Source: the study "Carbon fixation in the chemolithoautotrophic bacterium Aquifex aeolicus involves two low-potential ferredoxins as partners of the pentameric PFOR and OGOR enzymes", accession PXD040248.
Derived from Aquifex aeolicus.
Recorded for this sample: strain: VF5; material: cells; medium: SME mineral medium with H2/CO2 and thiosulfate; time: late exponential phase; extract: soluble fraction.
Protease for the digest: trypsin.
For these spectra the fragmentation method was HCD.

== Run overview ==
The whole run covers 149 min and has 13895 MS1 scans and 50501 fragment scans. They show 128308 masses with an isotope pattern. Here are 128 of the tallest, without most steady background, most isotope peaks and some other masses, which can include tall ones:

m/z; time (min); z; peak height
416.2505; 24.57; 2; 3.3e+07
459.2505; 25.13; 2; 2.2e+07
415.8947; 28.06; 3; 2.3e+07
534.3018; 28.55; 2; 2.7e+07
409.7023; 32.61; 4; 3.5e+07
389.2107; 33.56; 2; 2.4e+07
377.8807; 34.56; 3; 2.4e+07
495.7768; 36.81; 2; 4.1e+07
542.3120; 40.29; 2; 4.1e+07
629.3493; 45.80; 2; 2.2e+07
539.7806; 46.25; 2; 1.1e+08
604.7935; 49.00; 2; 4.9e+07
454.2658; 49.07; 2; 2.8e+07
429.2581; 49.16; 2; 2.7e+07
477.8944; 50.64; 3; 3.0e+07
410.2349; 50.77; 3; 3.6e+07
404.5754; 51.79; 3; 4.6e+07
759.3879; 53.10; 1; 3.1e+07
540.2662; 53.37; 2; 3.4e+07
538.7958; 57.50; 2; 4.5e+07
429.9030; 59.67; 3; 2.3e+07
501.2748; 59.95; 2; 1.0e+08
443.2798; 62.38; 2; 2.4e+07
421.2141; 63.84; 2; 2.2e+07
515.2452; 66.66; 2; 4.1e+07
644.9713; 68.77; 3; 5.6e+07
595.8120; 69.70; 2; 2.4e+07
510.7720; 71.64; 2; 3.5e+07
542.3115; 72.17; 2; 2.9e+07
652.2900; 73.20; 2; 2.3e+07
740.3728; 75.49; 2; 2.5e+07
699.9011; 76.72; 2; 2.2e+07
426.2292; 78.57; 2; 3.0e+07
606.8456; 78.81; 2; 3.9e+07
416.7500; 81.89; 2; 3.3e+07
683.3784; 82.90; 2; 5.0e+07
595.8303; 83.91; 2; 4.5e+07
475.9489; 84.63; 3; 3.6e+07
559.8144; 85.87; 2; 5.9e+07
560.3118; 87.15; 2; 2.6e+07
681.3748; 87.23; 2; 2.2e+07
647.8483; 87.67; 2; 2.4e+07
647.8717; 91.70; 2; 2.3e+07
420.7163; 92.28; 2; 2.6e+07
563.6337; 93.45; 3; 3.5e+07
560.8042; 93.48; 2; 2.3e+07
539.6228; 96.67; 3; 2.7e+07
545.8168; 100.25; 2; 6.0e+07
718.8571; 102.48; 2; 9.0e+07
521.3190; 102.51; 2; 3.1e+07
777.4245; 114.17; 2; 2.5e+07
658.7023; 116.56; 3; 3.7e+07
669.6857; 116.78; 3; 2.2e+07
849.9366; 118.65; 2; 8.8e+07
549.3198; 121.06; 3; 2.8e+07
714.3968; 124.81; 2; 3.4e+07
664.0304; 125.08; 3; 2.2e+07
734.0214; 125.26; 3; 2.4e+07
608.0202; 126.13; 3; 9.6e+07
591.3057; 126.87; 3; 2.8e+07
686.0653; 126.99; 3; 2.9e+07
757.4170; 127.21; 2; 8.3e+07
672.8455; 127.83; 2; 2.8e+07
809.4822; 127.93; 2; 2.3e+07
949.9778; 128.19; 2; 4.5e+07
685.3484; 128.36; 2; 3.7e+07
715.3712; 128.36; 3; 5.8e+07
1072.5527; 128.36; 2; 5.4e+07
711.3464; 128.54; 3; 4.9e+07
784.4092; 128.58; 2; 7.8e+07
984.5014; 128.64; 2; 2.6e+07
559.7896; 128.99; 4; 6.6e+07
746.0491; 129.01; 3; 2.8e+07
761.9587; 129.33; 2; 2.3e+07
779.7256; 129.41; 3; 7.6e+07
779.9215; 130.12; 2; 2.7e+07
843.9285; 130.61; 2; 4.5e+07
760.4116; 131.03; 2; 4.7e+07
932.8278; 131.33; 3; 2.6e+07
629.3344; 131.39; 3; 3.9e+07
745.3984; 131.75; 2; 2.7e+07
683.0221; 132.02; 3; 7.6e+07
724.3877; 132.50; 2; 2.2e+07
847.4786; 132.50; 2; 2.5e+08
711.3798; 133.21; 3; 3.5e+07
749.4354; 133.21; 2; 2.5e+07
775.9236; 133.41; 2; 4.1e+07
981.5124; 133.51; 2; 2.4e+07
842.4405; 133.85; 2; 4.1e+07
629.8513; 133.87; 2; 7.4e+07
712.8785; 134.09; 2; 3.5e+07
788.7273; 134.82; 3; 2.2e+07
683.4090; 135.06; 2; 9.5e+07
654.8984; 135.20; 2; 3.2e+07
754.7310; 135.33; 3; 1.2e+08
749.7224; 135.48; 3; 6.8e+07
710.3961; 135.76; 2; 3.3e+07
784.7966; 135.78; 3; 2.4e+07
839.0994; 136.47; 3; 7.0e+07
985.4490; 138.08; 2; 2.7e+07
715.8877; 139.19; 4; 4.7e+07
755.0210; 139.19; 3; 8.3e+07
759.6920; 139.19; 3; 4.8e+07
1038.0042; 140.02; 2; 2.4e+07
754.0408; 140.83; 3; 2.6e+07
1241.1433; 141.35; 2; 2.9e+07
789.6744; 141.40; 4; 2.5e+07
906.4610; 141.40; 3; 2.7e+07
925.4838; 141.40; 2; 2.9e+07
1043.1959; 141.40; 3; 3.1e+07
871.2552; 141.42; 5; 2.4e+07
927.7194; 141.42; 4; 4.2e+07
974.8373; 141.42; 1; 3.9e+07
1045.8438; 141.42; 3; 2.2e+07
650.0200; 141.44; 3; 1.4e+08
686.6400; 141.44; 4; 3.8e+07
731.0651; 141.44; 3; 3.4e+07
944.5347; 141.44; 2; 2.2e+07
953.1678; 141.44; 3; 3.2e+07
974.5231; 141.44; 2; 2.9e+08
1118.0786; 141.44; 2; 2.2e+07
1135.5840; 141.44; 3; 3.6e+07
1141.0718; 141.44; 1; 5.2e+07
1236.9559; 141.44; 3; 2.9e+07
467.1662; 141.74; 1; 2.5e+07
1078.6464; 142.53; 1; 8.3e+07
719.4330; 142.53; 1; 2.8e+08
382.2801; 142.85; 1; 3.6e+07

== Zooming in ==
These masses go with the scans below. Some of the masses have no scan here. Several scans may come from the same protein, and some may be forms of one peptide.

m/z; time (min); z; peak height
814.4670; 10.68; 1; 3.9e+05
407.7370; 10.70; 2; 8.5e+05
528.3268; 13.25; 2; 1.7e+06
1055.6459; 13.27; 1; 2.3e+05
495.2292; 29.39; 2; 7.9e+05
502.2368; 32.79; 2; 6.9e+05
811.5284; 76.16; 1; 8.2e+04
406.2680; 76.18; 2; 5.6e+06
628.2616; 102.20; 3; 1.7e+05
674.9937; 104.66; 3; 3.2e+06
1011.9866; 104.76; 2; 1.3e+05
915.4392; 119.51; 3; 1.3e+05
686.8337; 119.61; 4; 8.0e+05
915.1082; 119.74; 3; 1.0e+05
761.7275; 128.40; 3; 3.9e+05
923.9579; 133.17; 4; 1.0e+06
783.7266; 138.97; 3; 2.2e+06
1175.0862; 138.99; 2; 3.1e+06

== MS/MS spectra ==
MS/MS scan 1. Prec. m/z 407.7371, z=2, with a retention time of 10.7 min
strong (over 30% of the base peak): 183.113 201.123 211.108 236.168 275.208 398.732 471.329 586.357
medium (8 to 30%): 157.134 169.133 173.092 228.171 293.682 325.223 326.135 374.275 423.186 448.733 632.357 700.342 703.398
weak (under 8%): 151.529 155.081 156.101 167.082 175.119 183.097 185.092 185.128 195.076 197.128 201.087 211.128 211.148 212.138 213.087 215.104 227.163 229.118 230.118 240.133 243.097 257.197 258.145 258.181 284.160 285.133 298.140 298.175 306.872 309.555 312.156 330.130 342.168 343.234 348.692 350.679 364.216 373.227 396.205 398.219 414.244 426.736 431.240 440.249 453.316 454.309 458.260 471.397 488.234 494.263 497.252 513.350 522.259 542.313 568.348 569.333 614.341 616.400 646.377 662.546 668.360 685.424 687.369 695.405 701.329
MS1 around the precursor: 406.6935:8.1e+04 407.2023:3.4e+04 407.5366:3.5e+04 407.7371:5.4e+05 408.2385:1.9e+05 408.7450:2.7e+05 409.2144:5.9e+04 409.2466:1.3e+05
Peak assignments:
  275.21 y2
  374.28 y3
  471.33 y4
  236.17 y4^2
  586.36 y5
  293.68 y5^2
  685.42 y6
  229.12 b2
  668.36 b6
  257.20 y2-H2O
  258.18 y2-NH3
  453.32 y4-H2O
  568.35 y5-H2O
  569.33 y5-NH3
  211.11 b2-H2O
  326.14 b3-H2O
  423.19 b4-H2O
  522.26 b5-H2O
  201.12 a2
  398.73 precursor-H2O^2
  169.13 internal PV-CO
  185.09 internal DP-CO
  197.13 internal PV
  213.09 internal DP
  215.10 internal VD
  228.17 internal VK
  312.16 internal VDP
  325.22 internal PVK
  440.25 internal DPVK
Best match: EVDPVKK
Probability: 0.99
Other contenders: none
Source protein: Flavocytochrome C sulfide dehydrogenase (dhsU, O66598)

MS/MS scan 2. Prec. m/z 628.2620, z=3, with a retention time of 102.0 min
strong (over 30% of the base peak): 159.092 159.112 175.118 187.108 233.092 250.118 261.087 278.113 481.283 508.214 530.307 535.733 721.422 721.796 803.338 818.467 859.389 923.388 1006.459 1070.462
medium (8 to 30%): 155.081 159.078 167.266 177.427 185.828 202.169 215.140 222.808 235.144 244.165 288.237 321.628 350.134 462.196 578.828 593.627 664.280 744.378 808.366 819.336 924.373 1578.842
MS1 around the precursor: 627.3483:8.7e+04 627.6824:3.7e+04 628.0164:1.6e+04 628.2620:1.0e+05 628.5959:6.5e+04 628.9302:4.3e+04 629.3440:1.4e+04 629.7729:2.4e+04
Peak assignments:
  175.12 y1
  508.21 y4
  808.37 y7
  923.39 y8
  462.20 y8^2
  1070.46 y9
  535.73 y9^2
  664.28 y11^2
  721.80 y12^2
  803.34 y13^2
  278.11 b2
  859.39 y8-CH4SO
  1006.46 y9-CH4SO
  261.09 b2-NH3
  250.12 a2
  350.13 internal YDA
  159.09 imm(W)
Best match: YNYDAWFN[Deamidated]GDKDM[Oxidation]AR
Probability: 0.99
Other contenders: none
Source protein: Flavocytochrome C sulfide dehydrogenase (dhsU, O66598)

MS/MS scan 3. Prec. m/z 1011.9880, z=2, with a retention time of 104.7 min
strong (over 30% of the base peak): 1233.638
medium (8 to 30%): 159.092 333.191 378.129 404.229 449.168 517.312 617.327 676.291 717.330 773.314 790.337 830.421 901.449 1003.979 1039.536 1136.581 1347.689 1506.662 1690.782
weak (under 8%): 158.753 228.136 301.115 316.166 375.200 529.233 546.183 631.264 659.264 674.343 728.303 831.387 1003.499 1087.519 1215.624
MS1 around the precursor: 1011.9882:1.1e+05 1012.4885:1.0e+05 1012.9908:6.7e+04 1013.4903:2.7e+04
Peak assignments:
  333.19 y2
  404.23 y3
  517.31 y4
  1039.54 y9
  1136.58 y10
  1233.64 y11
  617.33 y11^2
  1347.69 y12
  674.34 y12^2
  378.13 b3
  449.17 b4
  676.29 b6
  790.34 b7
  1506.66 b14
  1690.78 b16
  316.17 y2-NH3
  1215.62 y11-H2O
  546.18 b5-NH3
  659.26 b6-NH3
  773.31 b7-NH3
  228.14 internal NL
  301.12 internal DAN
  159.09 imm(W)
Best match: FDDANLNPPHQAADIAWK
Probability: 0.99
Other contenders: none
Source protein: Flavocytochrome C sulfide dehydrogenase (dhsU, O66598)

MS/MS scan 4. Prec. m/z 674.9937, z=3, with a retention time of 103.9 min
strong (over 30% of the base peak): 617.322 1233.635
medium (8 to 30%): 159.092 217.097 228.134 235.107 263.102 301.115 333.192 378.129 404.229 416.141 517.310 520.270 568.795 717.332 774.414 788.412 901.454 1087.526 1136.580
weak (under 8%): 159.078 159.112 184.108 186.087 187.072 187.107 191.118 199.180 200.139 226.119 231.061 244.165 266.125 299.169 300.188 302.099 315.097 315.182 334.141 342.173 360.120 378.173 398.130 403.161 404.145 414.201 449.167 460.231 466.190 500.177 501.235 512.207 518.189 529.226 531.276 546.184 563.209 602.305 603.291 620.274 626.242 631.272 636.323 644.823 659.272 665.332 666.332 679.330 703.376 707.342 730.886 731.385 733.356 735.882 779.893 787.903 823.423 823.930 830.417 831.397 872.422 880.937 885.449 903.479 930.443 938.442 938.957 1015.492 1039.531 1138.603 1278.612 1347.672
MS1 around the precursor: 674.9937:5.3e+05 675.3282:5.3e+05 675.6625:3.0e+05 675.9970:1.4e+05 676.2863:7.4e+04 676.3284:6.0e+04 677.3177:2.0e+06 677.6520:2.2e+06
The same neutral mass as scan 3, at another charge. The peaks in common include that scan's y2, y3, y4, y9, y10, y11, y11^2 and y12.
Peak assignments:
  333.19 y2
  404.23 y3
  517.31 y4
  703.38 y6
  774.41 y7
  1039.53 y9
  520.27 y9^2
  1136.58 y10
  568.80 y10^2
  1233.64 y11
  617.32 y11^2
  1347.67 y12
  730.89 y13^2
  787.90 y14^2
  823.42 y15^2
  880.94 y16^2
  263.10 b2
  378.13 b3
  449.17 b4
  563.21 b5
  315.18 y2-H2O
  885.45 y8-NH3
  665.33 y12-H2O^2
  872.42 y16-NH3^2
  360.12 b3-H2O
  546.18 b5-NH3
  659.27 b6-NH3
  235.11 a2
  159.08 internal DA-CO
  186.09 internal AN
  187.07 internal DA
  200.14 internal NL-CO
  228.13 internal NL
  231.06 internal DD
  266.13 internal HQ
  299.17 internal ANL
  301.12 internal DAN
  302.10 internal DDA
  416.14 internal DDAN
  460.23 internal PPHQ
  602.31 internal PPHQAA
  620.27 internal PHQAAD
  159.09 imm(W)
  823.93 y15^2 13C
Best match: FDDANLNPPHQAADIAWK
Probability: 0.99
Other contenders: none
Source protein: Flavocytochrome C sulfide dehydrogenase (dhsU, O66598)

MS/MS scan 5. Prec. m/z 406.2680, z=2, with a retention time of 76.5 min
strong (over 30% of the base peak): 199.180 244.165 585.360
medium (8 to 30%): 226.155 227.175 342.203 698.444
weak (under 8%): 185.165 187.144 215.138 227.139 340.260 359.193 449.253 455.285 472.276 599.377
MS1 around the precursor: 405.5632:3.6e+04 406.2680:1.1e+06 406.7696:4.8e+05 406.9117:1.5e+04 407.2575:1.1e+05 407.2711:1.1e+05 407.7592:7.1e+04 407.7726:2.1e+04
Peak assignments:
  244.17 y2
  359.19 y3
  472.28 y4
  585.36 y5
  698.44 y6
  227.18 b2
  340.26 b3
  226.16 y2-H2O
  227.14 y2-NH3
  199.18 a2
  342.20 internal ILD
  455.29 internal IILD
Best match: LIILDPK
Probability: 0.99
Other contenders: none
Source protein: Flavocytochrome C sulfide dehydrogenase (dhsU, O66598)

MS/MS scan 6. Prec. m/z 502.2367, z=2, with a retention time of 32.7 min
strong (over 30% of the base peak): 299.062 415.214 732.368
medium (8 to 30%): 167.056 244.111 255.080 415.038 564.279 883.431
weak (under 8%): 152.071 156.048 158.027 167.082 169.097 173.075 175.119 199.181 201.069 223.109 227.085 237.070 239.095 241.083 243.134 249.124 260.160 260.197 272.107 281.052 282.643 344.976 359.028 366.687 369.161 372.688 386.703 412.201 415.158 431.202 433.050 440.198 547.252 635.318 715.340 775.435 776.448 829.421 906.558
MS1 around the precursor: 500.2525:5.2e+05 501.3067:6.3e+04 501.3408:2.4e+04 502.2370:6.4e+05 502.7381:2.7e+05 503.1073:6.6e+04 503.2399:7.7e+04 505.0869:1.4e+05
Peak assignments:
  175.12 y1
  564.28 y4
  282.64 y4^2
  635.32 y5
  732.37 y6
  366.69 y6^2
  829.42 y7
  415.21 y7^2
  272.11 b2
  369.16 b3
  440.20 b4
  547.25 y4-NH3
  715.34 y6-NH3
  244.11 a2
  412.20 a4
  169.10 internal PA
Best match: C[Propionamide]PPAPYER
Probability: 0.90
Other contenders: none
Source protein: Flavocytochrome C sulfide dehydrogenase (dhsU, O66598)

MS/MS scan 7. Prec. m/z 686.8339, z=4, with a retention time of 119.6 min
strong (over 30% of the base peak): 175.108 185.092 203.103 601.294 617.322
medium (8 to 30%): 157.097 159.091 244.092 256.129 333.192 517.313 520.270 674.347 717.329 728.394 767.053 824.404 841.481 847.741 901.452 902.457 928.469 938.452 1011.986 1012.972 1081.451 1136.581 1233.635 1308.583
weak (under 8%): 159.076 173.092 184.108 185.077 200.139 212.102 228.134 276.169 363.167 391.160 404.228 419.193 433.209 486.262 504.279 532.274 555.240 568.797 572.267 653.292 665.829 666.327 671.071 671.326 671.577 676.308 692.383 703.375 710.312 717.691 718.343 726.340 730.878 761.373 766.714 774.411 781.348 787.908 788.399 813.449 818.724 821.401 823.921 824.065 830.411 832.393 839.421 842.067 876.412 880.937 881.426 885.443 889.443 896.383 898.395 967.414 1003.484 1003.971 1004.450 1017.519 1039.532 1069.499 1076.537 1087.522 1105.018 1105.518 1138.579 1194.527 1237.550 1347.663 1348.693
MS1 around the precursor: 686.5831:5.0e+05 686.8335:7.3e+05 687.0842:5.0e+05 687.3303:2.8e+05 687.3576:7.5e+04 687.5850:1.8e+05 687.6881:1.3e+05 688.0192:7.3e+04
Peak assignments:
  333.19 y2
  404.23 y3
  517.31 y4
  703.38 y6
  774.41 y7
  1039.53 y9
  520.27 y9^2
  1136.58 y10
  568.80 y10^2
  1233.64 y11
  617.32 y11^2
  674.35 y12^2
  730.88 y13^2
  787.91 y14^2
  880.94 y16^2
  938.45 y17^2
  1011.99 y18^2
  717.69 y19^3
  766.71 y20^3
  824.07 y22^3
  847.74 y23^3
  881.43 y24^3
  203.10 b2
  885.44 y8-NH3
  665.83 y12-NH3^2
  185.09 b2-H2O
  256.13 b3-H2O
  1081.45 b10-NH3
  175.11 a2
  173.09 internal TA
  184.11 internal NP-CO
  200.14 internal NL-CO
  212.10 internal NP
  228.13 internal NL
  244.09 internal AGD
  276.17 internal FK
  391.16 internal AGDF
  159.09 imm(W)
  666.33 y12-NH3^2 13C
  767.05 y20^3 13C
  824.40 y22^3 13C
Best match: TTAGDFKFDDANLNPPHQAADIAWK picked at isotope +1
Probability: 0.99
Other contenders: none
Source protein: Flavocytochrome C sulfide dehydrogenase (dhsU, O66598)

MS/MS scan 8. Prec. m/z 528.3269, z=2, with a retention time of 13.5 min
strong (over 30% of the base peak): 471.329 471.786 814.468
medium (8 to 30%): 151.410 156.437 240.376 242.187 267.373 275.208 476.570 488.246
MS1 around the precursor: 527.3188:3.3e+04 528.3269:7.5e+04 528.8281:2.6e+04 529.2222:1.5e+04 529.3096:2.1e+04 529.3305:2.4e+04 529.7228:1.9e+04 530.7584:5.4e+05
Peak assignments:
  275.21 y2
  471.33 y4
  814.47 y7
  471.79 y8^2
  242.19 b2
Best match: IKEVDPVKK
Probability: 0.99
Other contenders: none
Source protein: Flavocytochrome C sulfide dehydrogenase (dhsU, O66598)

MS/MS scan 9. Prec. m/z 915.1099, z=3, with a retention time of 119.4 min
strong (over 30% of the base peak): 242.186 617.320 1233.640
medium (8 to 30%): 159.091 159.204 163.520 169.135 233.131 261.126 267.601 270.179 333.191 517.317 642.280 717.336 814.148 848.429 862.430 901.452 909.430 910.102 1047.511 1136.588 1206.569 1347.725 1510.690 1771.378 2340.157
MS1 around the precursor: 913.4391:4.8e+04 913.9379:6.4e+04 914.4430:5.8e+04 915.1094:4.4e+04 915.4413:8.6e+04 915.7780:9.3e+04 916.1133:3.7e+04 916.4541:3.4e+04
Relative to scan 3, the neutral mass is about 720.35 Da heavier. Shared peaks include that scan's y2, y4, y10, y11 and y11^2. Shifted by that mass: scan 3's b7 to 1510.69 (b14 here).
Peak assignments:
  333.19 y2
  517.32 y4
  1136.59 y10
  1233.64 y11
  617.32 y11^2
  642.28 b12^2
  1510.69 b14
  909.43 precursor-NH3^3
  159.09 imm(W)
Best match: TTAGDFKFDDANLNPPHQAADIAWK
Probability: 0.60
Other contenders: another sequence or form (prob. 0.40)
Source protein: Flavocytochrome C sulfide dehydrogenase (dhsU, O66598), if the peptide is right

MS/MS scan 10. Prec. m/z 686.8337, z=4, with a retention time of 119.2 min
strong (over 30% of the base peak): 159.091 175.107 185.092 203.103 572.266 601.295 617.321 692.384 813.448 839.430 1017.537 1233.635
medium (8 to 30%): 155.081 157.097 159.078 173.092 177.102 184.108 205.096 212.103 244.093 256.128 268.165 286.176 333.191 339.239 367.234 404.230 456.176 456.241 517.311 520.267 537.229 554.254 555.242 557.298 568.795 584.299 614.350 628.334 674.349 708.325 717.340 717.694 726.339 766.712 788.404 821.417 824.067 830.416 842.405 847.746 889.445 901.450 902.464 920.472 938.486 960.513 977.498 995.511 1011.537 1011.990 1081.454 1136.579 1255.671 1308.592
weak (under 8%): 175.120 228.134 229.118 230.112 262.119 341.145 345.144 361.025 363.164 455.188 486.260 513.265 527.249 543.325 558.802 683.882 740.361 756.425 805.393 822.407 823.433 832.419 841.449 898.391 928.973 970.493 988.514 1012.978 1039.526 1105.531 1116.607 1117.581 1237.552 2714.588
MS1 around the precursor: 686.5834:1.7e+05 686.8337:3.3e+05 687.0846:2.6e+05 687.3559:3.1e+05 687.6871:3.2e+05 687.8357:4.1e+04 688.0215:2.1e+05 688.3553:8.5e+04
Peak assignments:
  333.19 y2
  404.23 y3
  517.31 y4
  902.46 y8
  1039.53 y9
  520.27 y9^2
  1136.58 y10
  568.80 y10^2
  1233.64 y11
  617.32 y11^2
  674.35 y12^2
  823.43 y15^2
  1011.99 y18^2
  717.69 y19^3
  766.71 y20^3
  824.07 y22^3
  847.75 y23^3
  203.10 b2
  185.09 b2-H2O
  256.13 b3-H2O
  1081.45 b10-NH3
  175.11 a2
  212.10 internal TAG-H2O
  230.11 internal TAG
  244.09 internal AGD
  159.09 imm(W)
Best match: TTAGDFKFDDANLNPPHQAADIAWK picked at isotope +1
Probability: 0.99
Other contenders: none
Source protein: Flavocytochrome C sulfide dehydrogenase (dhsU, O66598)

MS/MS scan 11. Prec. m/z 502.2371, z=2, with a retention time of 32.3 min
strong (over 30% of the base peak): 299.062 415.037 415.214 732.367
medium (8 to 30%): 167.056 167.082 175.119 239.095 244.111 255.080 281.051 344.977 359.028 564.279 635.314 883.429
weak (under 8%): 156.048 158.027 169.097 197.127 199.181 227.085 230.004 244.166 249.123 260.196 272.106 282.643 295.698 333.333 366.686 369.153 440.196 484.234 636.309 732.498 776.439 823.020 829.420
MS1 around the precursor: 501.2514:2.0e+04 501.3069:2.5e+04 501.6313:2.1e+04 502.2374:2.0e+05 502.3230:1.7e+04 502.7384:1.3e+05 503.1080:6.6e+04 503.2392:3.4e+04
The same precursor as scan 6 and at about the same time. The peaks in common include that scan's y1, y4, y4^2, y5, y6, y6^2, y7 and y7^2.
Peak assignments:
  175.12 y1
  564.28 y4
  282.64 y4^2
  635.31 y5
  732.37 y6
  366.69 y6^2
  829.42 y7
  415.21 y7^2
  272.11 b2
  440.20 b4
  244.11 a2
  169.10 internal PA
Best match: C[Propionamide]PPAPYER
Probability: 0.90
Other contenders: none
Source protein: Flavocytochrome C sulfide dehydrogenase (dhsU, O66598)

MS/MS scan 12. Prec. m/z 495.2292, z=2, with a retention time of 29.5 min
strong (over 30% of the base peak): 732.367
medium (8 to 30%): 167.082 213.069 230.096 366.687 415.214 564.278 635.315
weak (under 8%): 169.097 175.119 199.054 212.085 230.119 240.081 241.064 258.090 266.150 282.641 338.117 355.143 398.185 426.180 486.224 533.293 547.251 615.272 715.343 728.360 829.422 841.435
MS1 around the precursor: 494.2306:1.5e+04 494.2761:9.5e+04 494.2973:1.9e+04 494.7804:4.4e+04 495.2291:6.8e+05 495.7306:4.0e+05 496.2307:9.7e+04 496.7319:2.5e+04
Against scan 6, this peptide measures about 14.01 Da lighter. The peaks in common include that scan's y1, y4, y4^2, y5, y6, y6^2, y7 and y7^2. Moved by the same mass: that scan's b2 to 258.09, b3 to 355.14, b4 to 426.18.
Peak assignments:
  175.12 y1
  564.28 y4
  282.64 y4^2
  635.32 y5
  732.37 y6
  366.69 y6^2
  829.42 y7
  415.21 y7^2
  258.09 b2
  355.14 b3
  426.18 b4
  547.25 y4-NH3
  715.34 y6-NH3
  240.08 b2-H2O
  230.10 a2
  398.19 a4
  486.22 precursor-H2O^2
  169.10 internal PA
  266.15 internal PPA
Best match: C[Carbamidomethyl]PPAPYER
Probability: 0.99
Other contenders: none
Source protein: Flavocytochrome C sulfide dehydrogenase (dhsU, O66598)

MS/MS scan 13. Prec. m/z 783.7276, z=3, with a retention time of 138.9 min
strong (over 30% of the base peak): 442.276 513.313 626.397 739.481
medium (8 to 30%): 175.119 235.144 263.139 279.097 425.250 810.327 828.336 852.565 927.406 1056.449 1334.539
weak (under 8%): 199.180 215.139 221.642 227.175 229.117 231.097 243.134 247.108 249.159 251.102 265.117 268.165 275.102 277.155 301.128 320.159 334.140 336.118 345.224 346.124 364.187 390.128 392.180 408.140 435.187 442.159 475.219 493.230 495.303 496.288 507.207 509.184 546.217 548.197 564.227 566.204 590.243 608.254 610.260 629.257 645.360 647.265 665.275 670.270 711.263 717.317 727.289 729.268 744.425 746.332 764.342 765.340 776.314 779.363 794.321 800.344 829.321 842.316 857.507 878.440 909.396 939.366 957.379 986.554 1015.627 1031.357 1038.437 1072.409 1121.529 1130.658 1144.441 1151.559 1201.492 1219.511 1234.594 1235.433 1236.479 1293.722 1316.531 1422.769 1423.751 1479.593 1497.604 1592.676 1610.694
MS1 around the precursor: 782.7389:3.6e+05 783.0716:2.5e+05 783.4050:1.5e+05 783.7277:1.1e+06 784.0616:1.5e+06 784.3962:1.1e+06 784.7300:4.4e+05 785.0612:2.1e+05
Peak assignments:
  175.12 y1
  345.22 y3
  442.28 y4
  221.64 y4^2
  513.31 y5
  626.40 y6
  739.48 y7
  852.57 y8
  1015.63 y9
  1130.66 y10
  1293.72 y11
  1422.77 y12
  263.14 b2
  364.19 b3
  493.23 b4
  608.25 b5
  665.28 b6
  828.34 b7
  927.41 b8
  1056.45 b9
  1219.51 b10
  1334.54 b11
  1497.60 b12
  1610.69 b13
  425.25 y4-NH3
  496.29 y5-NH3
  475.22 b4-H2O
  590.24 b5-H2O
  647.27 b6-H2O
  810.33 b7-H2O
  909.40 b8-H2O
  1038.44 b9-H2O
  1201.49 b10-H2O
  1316.53 b11-H2O
  1479.59 b12-H2O
  1592.68 b13-H2O
  235.14 a2
  800.34 a7
  199.18 internal LI-CO
  227.18 internal LI
  229.12 internal VE
  231.10 internal TE
  247.11 internal YT-H2O
  249.16 internal YL-CO
  251.10 internal YD-CO
  265.12 internal YT
  268.17 internal PGI
  277.16 internal YL
  279.10 internal YD
  320.16 internal GYV
  336.12 internal DGY
  346.12 internal TED
  390.13 internal EYD-H2O
  392.18 internal YVE
  408.14 internal EYD
  435.19 internal DGYV
  442.16 internal YDY
  507.21 internal VEYD
  509.18 internal YTED
Best match: VYTEDGYVEYDYLILAPGIR
Probability: 0.99
Other contenders: none
Source protein: Flavocytochrome C sulfide dehydrogenase (dhsU, O66598)

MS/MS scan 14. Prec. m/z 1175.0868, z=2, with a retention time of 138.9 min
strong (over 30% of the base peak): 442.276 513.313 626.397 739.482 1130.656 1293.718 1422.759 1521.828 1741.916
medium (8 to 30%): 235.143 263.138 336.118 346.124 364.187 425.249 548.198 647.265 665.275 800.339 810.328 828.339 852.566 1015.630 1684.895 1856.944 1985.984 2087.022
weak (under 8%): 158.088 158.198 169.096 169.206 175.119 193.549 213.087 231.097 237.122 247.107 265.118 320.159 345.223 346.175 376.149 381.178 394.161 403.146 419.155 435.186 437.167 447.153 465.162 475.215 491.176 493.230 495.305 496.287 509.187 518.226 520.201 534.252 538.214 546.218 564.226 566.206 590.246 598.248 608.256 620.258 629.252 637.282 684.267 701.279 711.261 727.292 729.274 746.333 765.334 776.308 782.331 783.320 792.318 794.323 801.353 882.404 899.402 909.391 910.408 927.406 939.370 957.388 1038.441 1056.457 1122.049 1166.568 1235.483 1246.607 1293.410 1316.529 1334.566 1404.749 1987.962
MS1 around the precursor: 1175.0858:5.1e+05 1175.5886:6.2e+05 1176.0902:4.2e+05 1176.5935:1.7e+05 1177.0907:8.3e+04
The same neutral mass as scan 13, at another charge and at about the same time. The peaks in common include that scan's y5, y6, y7, y8, y9, y10, y11 and y12.
Peak assignments:
  175.12 y1
  345.22 y3
  442.28 y4
  513.31 y5
  626.40 y6
  739.48 y7
  852.57 y8
  1015.63 y9
  1130.66 y10
  1293.72 y11
  1422.76 y12
  1521.83 y13
  1684.90 y14
  1741.92 y15
  1856.94 y16
  1985.98 y17
  2087.02 y18
  263.14 b2
  364.19 b3
  493.23 b4
  608.26 b5
  665.28 b6
  828.34 b7
  927.41 b8
  1056.46 b9
  425.25 y4-NH3
  496.29 y5-NH3
  1404.75 y12-H2O
  346.18 b3-H2O
  475.22 b4-H2O
  590.25 b5-H2O
  647.27 b6-H2O
  810.33 b7-H2O
  909.39 b8-H2O
  1038.44 b9-H2O
  1316.53 b11-H2O
  235.14 a2
  637.28 a6
  1166.57 precursor-NH3^2
  169.10 internal AP
  213.09 internal TE-H2O
  231.10 internal TE
  237.12 internal YT-CO
  247.11 internal YT-H2O
  265.12 internal YT
  320.16 internal GYV
  336.12 internal DGY
  346.12 internal TED
  376.15 internal YTE-H2O
  394.16 internal YTE
  403.15 internal TEDG
  435.19 internal DGYV
  465.16 internal EDGY
  509.19 internal YTED
Best match: VYTEDGYVEYDYLILAPGIR
Probability: 0.99
Other contenders: none
Source protein: Flavocytochrome C sulfide dehydrogenase (dhsU, O66598)

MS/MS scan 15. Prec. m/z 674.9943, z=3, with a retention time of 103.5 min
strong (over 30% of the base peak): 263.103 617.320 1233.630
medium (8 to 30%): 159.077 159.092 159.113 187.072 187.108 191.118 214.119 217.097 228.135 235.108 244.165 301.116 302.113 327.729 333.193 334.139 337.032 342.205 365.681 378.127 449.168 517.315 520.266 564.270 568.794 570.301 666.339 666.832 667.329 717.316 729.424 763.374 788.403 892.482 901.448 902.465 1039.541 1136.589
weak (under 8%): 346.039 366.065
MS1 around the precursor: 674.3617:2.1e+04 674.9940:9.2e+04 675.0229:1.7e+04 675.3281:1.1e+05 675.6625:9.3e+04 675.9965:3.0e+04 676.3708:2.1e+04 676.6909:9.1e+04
The same neutral mass as scan 3, in a different charge state. Shared peaks include that scan's b3, b4, y2, y4, y9, y10, y11 and y11^2.
Peak assignments:
  333.19 y2
  517.32 y4
  902.47 y8
  1039.54 y9
  520.27 y9^2
  1136.59 y10
  568.79 y10^2
  1233.63 y11
  617.32 y11^2
  263.10 b2
  378.13 b3
  449.17 b4
  235.11 a2
  159.08 internal DA-CO
  187.07 internal DA
  228.14 internal NL
  301.12 internal DAN
  159.09 imm(W)
Best match: FDDANLNPPHQAADIAWK
Probability: 0.99
Other contenders: none
Source protein: Flavocytochrome C sulfide dehydrogenase (dhsU, O66598)

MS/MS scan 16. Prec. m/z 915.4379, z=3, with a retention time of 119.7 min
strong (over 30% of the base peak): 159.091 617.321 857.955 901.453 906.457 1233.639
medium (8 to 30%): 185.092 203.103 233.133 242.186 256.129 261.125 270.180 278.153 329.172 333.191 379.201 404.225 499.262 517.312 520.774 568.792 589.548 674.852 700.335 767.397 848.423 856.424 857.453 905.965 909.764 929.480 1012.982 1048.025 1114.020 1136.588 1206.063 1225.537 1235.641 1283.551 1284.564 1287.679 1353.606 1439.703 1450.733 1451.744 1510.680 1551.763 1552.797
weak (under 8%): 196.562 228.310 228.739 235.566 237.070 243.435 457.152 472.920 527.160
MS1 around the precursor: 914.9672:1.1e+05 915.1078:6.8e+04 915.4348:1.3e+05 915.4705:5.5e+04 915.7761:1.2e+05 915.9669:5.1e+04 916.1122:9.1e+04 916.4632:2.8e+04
Peak assignments:
  333.19 y2
  404.23 y3
  517.31 y4
  1136.59 y10
  568.79 y10^2
  1233.64 y11
  617.32 y11^2
  203.10 b2
  1283.55 b12
  379.20 y7-NH3^2
  185.09 b2-H2O
  256.13 b3-H2O
  909.76 precursor-NH3^3
  159.09 imm(W)
  1284.56 b12 13C
Best match: TTAGDFKFDDANLN[Deamidated]PPHQAADIAWK
Probability: 0.45
Other contenders: TTAGDFKFDDANLNPPHQAADIAWK picked at isotope +1 (prob. 0.40)
Deamidation and a 13C precursor both add about 1 Da.
Source protein: Flavocytochrome C sulfide dehydrogenase (dhsU, O66598)

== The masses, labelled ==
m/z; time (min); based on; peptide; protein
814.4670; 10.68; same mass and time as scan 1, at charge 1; EVDPVKK; dhsU
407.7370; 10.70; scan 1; EVDPVKK; dhsU
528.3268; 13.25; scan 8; IKEVDPVKK; dhsU
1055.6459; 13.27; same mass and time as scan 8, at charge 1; IKEVDPVKK; dhsU
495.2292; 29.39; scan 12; C[Carbamidomethyl]PPAPYER; dhsU
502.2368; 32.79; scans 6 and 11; C[Propionamide]PPAPYER; dhsU
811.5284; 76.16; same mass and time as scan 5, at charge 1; LIILDPK; dhsU
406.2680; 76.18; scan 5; LIILDPK; dhsU
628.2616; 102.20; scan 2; YNYDAWFN[Deamidated]GDKDM[Oxidation]AR; dhsU
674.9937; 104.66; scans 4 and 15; FDDANLNPPHQAADIAWK; dhsU
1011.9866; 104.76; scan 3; FDDANLNPPHQAADIAWK; dhsU
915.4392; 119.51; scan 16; TTAGDFKFDDANLN[Deamidated]PPHQAADIAWK (uncertain); dhsU
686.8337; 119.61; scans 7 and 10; TTAGDFKFDDANLNPPHQAADIAWK picked at isotope +1; dhsU
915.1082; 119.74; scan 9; TTAGDFKFDDANLNPPHQAADIAWK (uncertain); dhsU, if the peptide is right
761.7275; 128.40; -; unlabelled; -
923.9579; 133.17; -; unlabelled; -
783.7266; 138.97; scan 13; VYTEDGYVEYDYLILAPGIR; dhsU
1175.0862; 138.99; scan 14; VYTEDGYVEYDYLILAPGIR; dhsU

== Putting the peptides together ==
- Scans 1, 2, 3, 4, 5, 6, 7, 8, 10, 11, 12, 13, 14, 15 and 16: 8 peptides of Flavocytochrome C sulfide dehydrogenase (dhsU, O66598). These scans cover residues 128-162, 204-211, 228-234, 264-272 and 276-300 of its 436 residues. Scan 9 may belong here too.